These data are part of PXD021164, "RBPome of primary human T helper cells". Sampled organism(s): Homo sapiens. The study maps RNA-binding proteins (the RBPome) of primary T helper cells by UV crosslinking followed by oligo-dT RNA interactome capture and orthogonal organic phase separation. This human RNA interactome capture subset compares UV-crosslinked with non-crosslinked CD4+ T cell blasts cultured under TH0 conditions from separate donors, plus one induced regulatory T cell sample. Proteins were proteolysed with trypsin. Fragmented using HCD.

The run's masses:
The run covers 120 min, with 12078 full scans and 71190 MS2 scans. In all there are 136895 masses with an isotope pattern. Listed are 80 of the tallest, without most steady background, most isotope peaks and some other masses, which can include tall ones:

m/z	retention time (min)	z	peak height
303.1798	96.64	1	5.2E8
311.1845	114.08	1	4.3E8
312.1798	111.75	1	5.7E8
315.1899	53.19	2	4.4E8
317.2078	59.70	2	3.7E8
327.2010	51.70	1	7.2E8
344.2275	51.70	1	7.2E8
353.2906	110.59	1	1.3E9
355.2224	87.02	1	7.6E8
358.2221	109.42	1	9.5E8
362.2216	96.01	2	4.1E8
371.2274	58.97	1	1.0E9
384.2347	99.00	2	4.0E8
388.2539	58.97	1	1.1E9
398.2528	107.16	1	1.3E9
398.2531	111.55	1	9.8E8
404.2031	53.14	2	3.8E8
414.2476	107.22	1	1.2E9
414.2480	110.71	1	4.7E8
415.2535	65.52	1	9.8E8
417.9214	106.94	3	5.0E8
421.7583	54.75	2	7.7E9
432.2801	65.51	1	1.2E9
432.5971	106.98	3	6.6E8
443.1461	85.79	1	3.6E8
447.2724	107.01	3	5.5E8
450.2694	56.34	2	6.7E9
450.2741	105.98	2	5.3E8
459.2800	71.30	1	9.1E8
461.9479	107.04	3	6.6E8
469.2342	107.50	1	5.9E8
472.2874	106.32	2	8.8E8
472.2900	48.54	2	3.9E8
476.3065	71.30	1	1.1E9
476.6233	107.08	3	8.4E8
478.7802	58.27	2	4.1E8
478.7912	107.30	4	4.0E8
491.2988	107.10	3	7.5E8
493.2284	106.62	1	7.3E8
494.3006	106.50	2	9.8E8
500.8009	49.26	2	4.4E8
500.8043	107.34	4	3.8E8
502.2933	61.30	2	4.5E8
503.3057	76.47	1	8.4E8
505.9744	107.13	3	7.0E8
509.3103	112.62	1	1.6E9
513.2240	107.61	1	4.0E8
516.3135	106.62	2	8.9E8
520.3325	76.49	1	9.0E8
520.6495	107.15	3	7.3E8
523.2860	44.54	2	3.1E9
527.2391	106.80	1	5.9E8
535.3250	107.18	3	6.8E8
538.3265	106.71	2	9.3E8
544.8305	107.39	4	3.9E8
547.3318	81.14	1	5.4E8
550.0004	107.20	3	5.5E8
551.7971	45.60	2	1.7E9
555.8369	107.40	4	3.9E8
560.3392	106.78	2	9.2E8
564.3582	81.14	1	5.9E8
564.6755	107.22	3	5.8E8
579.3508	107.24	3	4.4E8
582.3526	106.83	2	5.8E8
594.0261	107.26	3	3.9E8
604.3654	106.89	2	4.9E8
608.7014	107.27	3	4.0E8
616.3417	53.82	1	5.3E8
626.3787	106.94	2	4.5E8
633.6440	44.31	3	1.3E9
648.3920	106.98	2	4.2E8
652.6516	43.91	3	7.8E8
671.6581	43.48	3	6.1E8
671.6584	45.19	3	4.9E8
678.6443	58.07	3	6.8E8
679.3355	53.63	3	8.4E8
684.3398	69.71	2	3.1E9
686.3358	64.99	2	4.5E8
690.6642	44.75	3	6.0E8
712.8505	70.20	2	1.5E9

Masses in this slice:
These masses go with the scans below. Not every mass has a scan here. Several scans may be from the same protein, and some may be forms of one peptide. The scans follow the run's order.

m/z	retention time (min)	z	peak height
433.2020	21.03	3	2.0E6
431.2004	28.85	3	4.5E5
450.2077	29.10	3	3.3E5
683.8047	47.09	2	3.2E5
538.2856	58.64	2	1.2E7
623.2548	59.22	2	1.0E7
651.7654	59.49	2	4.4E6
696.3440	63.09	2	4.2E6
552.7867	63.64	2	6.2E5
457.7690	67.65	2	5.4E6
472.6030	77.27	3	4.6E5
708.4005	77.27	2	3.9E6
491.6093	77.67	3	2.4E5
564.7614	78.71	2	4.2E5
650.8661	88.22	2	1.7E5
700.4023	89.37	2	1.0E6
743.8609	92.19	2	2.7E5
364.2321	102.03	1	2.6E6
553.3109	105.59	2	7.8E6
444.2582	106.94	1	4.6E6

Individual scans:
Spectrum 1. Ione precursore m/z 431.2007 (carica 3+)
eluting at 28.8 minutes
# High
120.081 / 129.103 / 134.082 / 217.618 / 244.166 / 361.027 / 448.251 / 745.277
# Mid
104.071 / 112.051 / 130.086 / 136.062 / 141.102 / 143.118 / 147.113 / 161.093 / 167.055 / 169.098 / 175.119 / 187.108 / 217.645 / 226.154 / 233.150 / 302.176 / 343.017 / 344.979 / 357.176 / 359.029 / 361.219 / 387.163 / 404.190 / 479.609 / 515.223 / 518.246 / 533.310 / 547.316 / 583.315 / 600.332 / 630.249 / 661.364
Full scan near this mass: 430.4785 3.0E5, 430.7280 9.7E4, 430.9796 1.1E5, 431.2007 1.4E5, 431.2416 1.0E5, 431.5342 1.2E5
Explained peaks:
y(1): 175.119
y(3): 361.219
b(3): 387.163
y(4): 448.251
b(4): 515.223
y(5): 547.316
b(5): 630.249
b(6): 745.277
Rank 1: RDDQDDVSSVR
Est. probability: 0.99
From: La-related protein 1B (LARP1B, Q659C4)

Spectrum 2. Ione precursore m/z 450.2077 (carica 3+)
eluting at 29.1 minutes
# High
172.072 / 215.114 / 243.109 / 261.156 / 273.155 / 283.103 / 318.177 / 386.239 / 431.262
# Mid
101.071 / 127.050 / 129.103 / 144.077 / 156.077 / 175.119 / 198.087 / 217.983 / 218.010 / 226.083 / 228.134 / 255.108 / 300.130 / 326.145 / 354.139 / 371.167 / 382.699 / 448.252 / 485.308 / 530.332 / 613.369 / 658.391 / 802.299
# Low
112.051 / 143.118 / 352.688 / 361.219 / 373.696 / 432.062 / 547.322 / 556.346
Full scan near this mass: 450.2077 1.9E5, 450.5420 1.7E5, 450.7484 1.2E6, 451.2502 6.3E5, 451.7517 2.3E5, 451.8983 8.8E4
Explained peaks:
immonium Q: 101.071
y(1): 175.119
b(2)-NH3: 255.108
y(3): 361.219
y(4): 448.252
y(5): 547.322
b(6): 802.299
Rank 1: RDDQD[Carbamidomethyl]DVSSVR
Est. probability: 0.10
Competing matches: RDDQDD[Carbamidomethyl]VSSVR [0.10]; RDD[Carbamidomethyl]QDDVSSVR [0.10]
Same sequence; the site is what is uncertain.
From: La-related protein 1B (LARP1B, Q659C4), if the peptide is right

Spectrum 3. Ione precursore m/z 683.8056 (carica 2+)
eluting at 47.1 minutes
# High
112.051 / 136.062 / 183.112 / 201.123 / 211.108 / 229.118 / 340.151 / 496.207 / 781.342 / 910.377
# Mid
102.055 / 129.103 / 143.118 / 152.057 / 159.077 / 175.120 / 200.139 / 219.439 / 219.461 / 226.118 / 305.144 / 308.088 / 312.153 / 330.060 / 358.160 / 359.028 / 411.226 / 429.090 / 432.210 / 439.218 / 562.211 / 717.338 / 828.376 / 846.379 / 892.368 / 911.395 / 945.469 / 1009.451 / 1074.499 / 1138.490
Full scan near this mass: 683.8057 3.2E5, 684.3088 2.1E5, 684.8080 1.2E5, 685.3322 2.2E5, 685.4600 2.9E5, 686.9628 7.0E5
Explained peaks:
a(1): 102.055
y(1)-H2O: 129.103
a(2): 201.123
b(2)-H2O: 211.108
b(2): 229.118
b(3)-H2O: 340.151
b(3): 358.160
y(4)-CH4SO: 432.210
b(4)-H2O: 439.218
y(4): 496.207
y(6)-CH4SO: 717.338
y(6): 781.342
y(7)-CH4SO: 846.379
y(7)-H2O: 892.368
y(7): 910.377
y(8): 1009.451
y(9)-CH4SO: 1074.499
y(9): 1138.490
Rank 1: EVEVEVE[Carbamidomethyl]SM[Oxidation]DK
Est. probability: 0.70
From: Staphylococcal nuclease domain-containing protein 1 (SND1, Q7KZF4), if the peptide is right

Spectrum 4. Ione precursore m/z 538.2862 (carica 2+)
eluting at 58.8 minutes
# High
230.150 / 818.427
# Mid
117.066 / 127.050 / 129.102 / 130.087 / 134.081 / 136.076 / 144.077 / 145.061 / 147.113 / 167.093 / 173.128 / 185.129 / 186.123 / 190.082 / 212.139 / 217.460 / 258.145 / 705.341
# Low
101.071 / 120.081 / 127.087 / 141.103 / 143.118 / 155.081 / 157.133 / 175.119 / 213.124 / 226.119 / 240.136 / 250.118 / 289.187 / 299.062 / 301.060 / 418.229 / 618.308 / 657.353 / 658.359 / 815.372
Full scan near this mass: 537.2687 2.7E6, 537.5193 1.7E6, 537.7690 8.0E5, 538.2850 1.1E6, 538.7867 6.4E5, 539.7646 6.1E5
Explained peaks:
a(1): 117.066
y(1)-H2O: 129.102
y(1)-NH3: 130.087
b(1): 145.061
y(1): 147.113
a(2): 230.150
b(2)-H2O: 240.136
b(2): 258.145
y(3): 289.187
y(4): 418.229
y(6): 618.308
y(7): 705.341
y(8): 818.427
Rank 1: [Carbamidomethyl]-SLLSAEEAAK
Est. probability: 0.80
From: Staphylococcal nuclease domain-containing protein 1 (SND1, Q7KZF4), if the peptide is right

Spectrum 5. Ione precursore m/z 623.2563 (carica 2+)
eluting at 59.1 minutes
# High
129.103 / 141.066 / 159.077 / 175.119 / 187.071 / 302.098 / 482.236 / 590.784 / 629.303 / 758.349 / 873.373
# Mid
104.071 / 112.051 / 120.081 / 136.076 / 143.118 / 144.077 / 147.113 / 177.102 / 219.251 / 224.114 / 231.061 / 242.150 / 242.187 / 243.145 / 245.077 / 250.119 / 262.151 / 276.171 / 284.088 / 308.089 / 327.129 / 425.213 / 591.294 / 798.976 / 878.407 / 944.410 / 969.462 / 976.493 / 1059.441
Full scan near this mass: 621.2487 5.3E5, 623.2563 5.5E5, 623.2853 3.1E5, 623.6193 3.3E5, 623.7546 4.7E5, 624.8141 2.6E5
Explained peaks:
immonium F: 120.081
immonium Y: 136.076
a(2): 159.077
y(1): 175.119
b(2): 187.071
internal-DD: 231.061
internal-DE: 245.077
y(2): 262.151
b(3)-H2O: 284.088
b(3): 302.098
y(3): 425.213
y(4): 482.236
y(5): 629.303
y(6): 758.349
y(7): 873.373
y(8): 944.410
y(9): 1059.441
Rank 1: ADDADEFGYSR
Est. probability: 0.99
From: Staphylococcal nuclease domain-containing protein 1 (SND1, Q7KZF4)

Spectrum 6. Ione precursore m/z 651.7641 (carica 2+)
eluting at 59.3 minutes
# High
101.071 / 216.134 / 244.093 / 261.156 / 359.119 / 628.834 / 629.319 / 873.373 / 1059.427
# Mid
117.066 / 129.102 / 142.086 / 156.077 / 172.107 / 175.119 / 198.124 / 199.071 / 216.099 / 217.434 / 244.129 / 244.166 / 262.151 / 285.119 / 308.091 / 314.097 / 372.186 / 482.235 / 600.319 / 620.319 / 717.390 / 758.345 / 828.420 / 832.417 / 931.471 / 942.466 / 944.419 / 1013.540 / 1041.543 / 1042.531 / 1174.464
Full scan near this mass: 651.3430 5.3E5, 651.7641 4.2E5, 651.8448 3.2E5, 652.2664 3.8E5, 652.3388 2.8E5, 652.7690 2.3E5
Relative to scan 5, this peptide measures about 57.02 Da heavier. The peaks in common include scan 5's y(1), y(2), y(4), y(6), y(7), y(8) and y(9). Moved by the same mass: that scan's b(2) to 244.093, b(3) to 359.119.
Explained peaks:
a(1): 101.071
y(1): 175.119
a(2): 216.099
b(2): 244.093
y(2): 262.151
b(3): 359.119
y(4): 482.235
y(6): 758.345
y(7): 873.373
y(8): 944.419
y(9): 1059.427
y(10): 1174.464
Rank 1: [Carbamidomethyl]-ADDADEFGYSR
Est. probability: 0.70
Competing matches: AD[Carbamidomethyl]DADEFGYSR [0.10]
Same sequence; the site is what is uncertain.
From: Staphylococcal nuclease domain-containing protein 1 (SND1, Q7KZF4)

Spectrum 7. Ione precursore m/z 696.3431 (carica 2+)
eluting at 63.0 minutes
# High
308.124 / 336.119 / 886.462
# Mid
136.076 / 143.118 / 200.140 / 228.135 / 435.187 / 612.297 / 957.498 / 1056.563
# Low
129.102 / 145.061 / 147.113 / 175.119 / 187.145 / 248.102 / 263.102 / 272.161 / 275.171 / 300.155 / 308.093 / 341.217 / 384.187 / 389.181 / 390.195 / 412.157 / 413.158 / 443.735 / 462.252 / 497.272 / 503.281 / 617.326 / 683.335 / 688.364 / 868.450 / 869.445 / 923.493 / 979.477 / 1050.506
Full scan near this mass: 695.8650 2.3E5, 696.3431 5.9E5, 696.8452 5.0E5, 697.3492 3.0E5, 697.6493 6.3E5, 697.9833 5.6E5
Explained peaks:
y(1)-H2O: 129.102
immonium Y: 136.076
a(1): 145.061
y(1): 147.113
internal-NL-CO: 200.140
internal-NL: 228.135
y(2): 275.171
a(2): 308.124
b(2): 336.119
internal-PTAN: 384.187
y(3): 390.195
b(3): 435.187
y(8)++: 443.735
internal-PTANL: 497.272
y(4): 503.281
internal-PTANLD: 612.297
y(5): 617.326
y(6): 688.364
y(8)-H2O: 868.450
y(8)-NH3: 869.445
y(8): 886.462
y(9): 957.498
y(10): 1056.563
Rank 1: [Carbamidomethyl]-DYVAPTANLDQK
Est. probability: 0.55
Competing matches: D[Carbamidomethyl]YVAPTANLDQK [0.15]
Same sequence; the site is what is uncertain.
From: Staphylococcal nuclease domain-containing protein 1 (SND1, Q7KZF4), if the peptide is right

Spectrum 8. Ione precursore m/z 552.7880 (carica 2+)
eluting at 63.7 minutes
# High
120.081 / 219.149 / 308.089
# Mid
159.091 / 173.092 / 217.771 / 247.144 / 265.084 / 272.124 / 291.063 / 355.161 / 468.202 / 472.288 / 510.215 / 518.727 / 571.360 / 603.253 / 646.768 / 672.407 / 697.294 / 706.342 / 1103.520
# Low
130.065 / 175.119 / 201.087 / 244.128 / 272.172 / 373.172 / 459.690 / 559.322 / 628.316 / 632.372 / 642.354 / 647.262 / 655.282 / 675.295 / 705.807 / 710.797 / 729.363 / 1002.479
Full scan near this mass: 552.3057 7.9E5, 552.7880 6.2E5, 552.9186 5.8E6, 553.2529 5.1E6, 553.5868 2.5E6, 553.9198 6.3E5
Explained peaks:
y(1): 175.119
y(4): 559.322
y(5)-CH4SO: 642.354
y(5): 706.342
Rank 1: EGLVM[Oxidation]VE[Carbamidomethyl]VR
Est. probability: 0.35
From: Staphylococcal nuclease domain-containing protein 1 (SND1, Q7KZF4), if the peptide is right

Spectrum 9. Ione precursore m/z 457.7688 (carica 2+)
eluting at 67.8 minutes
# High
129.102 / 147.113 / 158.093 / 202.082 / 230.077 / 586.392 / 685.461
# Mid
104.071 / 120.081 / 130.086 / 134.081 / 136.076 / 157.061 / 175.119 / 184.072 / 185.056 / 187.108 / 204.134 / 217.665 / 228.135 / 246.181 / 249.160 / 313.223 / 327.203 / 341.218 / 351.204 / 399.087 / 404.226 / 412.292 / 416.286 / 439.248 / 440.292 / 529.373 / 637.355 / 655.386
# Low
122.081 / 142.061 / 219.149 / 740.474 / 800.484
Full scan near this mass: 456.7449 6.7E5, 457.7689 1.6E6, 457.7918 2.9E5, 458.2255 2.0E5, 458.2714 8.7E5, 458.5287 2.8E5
Explained peaks:
y(1)-H2O: 129.102
y(1)-NH3: 130.086
y(1): 147.113
a(2): 202.082
internal-GLG: 228.135
b(2): 230.077
y(2): 246.181
internal-VGLG: 327.203
internal-GLGL: 341.218
y(4): 416.286
y(5): 529.373
y(6): 586.392
y(7): 685.461
y(8): 800.484
Rank 1: [Carbamidomethyl]-GDVGLGLVK
Est. probability: 0.80
Competing matches: GD[Carbamidomethyl]VGLGLVK [0.10]
Same sequence; the site is what is uncertain.
From: Staphylococcal nuclease domain-containing protein 1 (SND1, Q7KZF4)

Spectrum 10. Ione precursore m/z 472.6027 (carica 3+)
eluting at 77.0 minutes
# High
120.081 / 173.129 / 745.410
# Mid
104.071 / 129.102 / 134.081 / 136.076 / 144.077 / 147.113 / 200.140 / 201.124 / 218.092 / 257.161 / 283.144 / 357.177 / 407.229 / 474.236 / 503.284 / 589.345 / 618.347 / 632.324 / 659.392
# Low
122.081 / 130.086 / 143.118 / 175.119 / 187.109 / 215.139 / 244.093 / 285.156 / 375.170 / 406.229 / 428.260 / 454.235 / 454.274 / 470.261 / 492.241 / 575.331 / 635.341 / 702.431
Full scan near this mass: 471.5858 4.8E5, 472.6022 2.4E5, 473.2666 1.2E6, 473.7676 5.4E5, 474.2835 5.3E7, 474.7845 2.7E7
Explained peaks:
y(1)-H2O: 129.102
y(1)-NH3: 130.086
y(1): 147.113
y(3)++: 173.129
b(3): 375.170
b(4): 474.236
Rank 1: VM[Oxidation]QVLNADAIVVK
Est. probability: 0.90
From: Staphylococcal nuclease domain-containing protein 1 (SND1, Q7KZF4)

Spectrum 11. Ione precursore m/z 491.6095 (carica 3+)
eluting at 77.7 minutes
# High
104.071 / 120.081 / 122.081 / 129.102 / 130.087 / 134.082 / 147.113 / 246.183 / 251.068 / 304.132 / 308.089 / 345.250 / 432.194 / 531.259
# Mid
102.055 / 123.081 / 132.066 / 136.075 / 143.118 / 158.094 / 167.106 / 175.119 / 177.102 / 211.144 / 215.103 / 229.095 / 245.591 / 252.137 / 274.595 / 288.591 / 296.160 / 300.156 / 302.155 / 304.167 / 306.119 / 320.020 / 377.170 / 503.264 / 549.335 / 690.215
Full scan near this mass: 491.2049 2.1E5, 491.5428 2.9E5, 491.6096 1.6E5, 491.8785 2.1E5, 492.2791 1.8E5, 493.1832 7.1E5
Relative to scan 10, this peptide measures about 57.02 Da heavier. Recurring here: scan 10's y(1). Shifted by that mass: that scan's b(3) to 432.194, b(4) to 531.259.
Explained peaks:
a(1): 129.102
y(1)-NH3: 130.087
y(1): 147.113
y(2): 246.183
internal-DAI: 300.156
b(2): 304.132
y(3): 345.250
b(3): 432.194
a(4): 503.264
b(4): 531.259
Rank 1: [Carbamidomethyl]-VM[Oxidation]QVLNADAIVVK
Est. probability: 0.90
From: Staphylococcal nuclease domain-containing protein 1 (SND1, Q7KZF4)

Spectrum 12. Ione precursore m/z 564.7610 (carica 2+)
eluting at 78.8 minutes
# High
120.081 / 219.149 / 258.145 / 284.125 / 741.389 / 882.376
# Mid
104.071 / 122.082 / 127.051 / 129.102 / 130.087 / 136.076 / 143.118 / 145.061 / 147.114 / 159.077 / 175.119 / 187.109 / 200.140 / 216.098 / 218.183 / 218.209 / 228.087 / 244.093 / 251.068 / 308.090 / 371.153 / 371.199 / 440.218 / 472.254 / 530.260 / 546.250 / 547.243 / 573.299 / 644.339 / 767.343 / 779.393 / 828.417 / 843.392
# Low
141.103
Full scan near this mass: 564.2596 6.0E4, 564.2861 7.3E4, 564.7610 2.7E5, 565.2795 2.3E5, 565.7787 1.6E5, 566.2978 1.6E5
Explained peaks:
immonium F: 120.081
immonium Y: 136.076
y(1): 175.119
a(2): 219.149
y(5): 767.343
y(6): 882.376
Rank 1: FVDGE[Carbamidomethyl]WYR
Est. probability: 0.35
From: Staphylococcal nuclease domain-containing protein 1 (SND1, Q7KZF4), if the peptide is right

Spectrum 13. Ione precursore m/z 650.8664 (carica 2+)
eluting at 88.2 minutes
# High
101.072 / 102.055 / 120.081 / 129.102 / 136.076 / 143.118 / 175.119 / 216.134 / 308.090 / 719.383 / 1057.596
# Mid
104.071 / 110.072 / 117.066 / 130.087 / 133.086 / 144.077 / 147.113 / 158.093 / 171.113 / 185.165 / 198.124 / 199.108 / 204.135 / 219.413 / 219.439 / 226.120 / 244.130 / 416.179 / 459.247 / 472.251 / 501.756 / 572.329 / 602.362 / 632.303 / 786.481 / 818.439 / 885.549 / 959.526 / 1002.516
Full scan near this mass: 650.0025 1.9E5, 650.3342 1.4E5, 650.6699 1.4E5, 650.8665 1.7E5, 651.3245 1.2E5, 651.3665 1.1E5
Explained peaks:
immonium Q: 101.072
a(1): 117.066
y(1)-NH3: 158.093
y(1): 175.119
a(2): 216.134
b(2)-H2O: 226.120
b(2): 244.130
b(4): 416.179
y(5): 602.362
y(7): 786.481
y(8): 885.549
y(10): 1057.596
Rank 1: [Carbamidomethyl]-SVGDVALSQIVR
Est. probability: 0.35
From: Activating signal cointegrator 1 complex subunit 3 (ASCC3, Q8N3C0), if the peptide is right

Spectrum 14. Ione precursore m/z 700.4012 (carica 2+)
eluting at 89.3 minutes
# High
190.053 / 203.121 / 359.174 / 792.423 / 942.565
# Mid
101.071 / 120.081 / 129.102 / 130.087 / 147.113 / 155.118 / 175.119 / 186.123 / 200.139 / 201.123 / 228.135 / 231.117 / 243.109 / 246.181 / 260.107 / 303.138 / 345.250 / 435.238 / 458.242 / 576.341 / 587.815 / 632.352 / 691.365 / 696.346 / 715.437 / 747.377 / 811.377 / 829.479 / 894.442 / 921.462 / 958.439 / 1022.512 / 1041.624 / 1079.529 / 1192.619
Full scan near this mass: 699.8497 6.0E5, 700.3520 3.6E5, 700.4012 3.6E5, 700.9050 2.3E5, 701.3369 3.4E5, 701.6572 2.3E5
Against scan 10, this peptide measures about 16.00 Da lighter. Shared peaks include scan 10's y(1). Shifted by that mass: scan 10's b(3) to 359.174, b(4) to 458.242.
Explained peaks:
immonium Q: 101.071
y(1)-H2O: 129.102
y(1)-NH3: 130.087
y(1): 147.113
a(2): 203.121
b(2): 231.117
y(2): 246.181
y(3): 345.250
b(3): 359.174
b(4): 458.242
y(11)-H2O++: 576.341
y(7): 715.437
y(8): 829.479
y(9): 942.565
y(10): 1041.624
Rank 1: VMQVLNADAIVVK
Est. probability: 0.99
From: Staphylococcal nuclease domain-containing protein 1 (SND1, Q7KZF4)

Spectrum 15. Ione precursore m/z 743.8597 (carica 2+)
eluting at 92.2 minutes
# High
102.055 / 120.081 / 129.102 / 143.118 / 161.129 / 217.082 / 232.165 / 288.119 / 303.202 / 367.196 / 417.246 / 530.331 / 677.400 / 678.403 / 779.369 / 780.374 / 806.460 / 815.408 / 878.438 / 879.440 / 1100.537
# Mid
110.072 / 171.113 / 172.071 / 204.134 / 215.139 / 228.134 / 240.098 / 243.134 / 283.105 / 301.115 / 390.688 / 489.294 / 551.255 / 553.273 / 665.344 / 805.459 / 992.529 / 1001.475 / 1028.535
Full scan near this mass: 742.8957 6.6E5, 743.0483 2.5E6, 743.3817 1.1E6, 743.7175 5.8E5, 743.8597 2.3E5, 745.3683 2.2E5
Explained peaks:
immonium E: 102.055
immonium F: 120.081
b(2): 217.082
b(3): 288.119
y(5): 553.273
y(7): 815.408
y(8): 1001.475
y(9): 1100.537
Rank 1: SEAVVE[Carbamidomethyl]YVFSGSR
Est. probability: 0.90
From: Staphylococcal nuclease domain-containing protein 1 (SND1, Q7KZF4)

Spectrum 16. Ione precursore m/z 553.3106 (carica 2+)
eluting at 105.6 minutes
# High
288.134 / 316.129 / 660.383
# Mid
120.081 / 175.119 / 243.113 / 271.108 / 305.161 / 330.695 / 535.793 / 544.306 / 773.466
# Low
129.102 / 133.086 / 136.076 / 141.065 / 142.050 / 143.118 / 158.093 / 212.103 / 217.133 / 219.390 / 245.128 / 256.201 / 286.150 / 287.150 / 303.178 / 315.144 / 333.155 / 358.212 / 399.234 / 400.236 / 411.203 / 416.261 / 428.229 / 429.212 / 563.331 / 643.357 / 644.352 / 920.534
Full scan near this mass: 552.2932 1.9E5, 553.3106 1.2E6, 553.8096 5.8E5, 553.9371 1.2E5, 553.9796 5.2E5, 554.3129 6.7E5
Explained peaks:
immonium F: 120.081
a(1): 158.093
y(1): 175.119
internal-PF-CO: 217.133
internal-PF: 245.128
y(2)-NH3: 286.150
y(2): 303.178
a(2): 305.161
b(2)-H2O: 315.144
b(2)-NH3: 316.129
y(5)++: 330.695
b(2): 333.155
internal-FLP: 358.212
y(3)-NH3: 399.234
y(3): 416.261
b(3)-H2O: 428.229
b(3)-NH3: 429.212
prec-H2O++: 544.306
y(4): 563.331
y(5)-NH3: 643.357
y(5): 660.383
y(6): 773.466
y(7): 920.534
Rank 1: [Carbamidomethyl]-QFLPFLQR
Est. probability: 0.70
From: Staphylococcal nuclease domain-containing protein 1 (SND1, Q7KZF4), if the peptide is right

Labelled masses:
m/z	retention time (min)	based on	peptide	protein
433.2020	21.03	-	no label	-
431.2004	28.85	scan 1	RDDQDDVSSVR	LARP1B
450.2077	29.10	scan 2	RDDQD[Carbamidomethyl]DVSSVR (only a guess)	LARP1B, if the peptide is right
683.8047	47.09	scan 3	EVEVEVE[Carbamidomethyl]SM[Oxidation]DK (uncertain)	SND1, if the peptide is right
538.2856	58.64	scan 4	[Carbamidomethyl]-SLLSAEEAAK (uncertain)	SND1, if the peptide is right
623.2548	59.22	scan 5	ADDADEFGYSR	SND1
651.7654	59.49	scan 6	[Carbamidomethyl]-ADDADEFGYSR (site uncertain)	SND1
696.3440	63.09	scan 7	[Carbamidomethyl]-DYVAPTANLDQK (uncertain)	SND1, if the peptide is right
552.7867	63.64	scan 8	EGLVM[Oxidation]VE[Carbamidomethyl]VR (only a guess)	SND1, if the peptide is right
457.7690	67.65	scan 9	[Carbamidomethyl]-GDVGLGLVK (site uncertain)	SND1
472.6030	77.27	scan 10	VM[Oxidation]QVLNADAIVVK	SND1
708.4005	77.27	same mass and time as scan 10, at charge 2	VM[Oxidation]QVLNADAIVVK	SND1
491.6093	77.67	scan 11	[Carbamidomethyl]-VM[Oxidation]QVLNADAIVVK	SND1
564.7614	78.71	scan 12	FVDGE[Carbamidomethyl]WYR (only a guess)	SND1, if the peptide is right
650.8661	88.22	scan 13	[Carbamidomethyl]-SVGDVALSQIVR (only a guess)	ASCC3, if the peptide is right
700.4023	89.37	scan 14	VMQVLNADAIVVK	SND1
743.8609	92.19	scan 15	SEAVVE[Carbamidomethyl]YVFSGSR	SND1
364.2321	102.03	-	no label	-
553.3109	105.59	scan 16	[Carbamidomethyl]-QFLPFLQR (uncertain)	SND1, if the peptide is right
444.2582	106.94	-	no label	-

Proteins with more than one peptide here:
- Scans 5, 6, 9, 10, 11, 14 and 15: 4 peptides of Staphylococcal nuclease domain-containing protein 1 (SND1, Q7KZF4). These scans cover residues 347-359, 527-539, 849-857 and 900-910 of its 910 residues. Scans 3, 4, 7, 8, 12 and 16 may belong here too.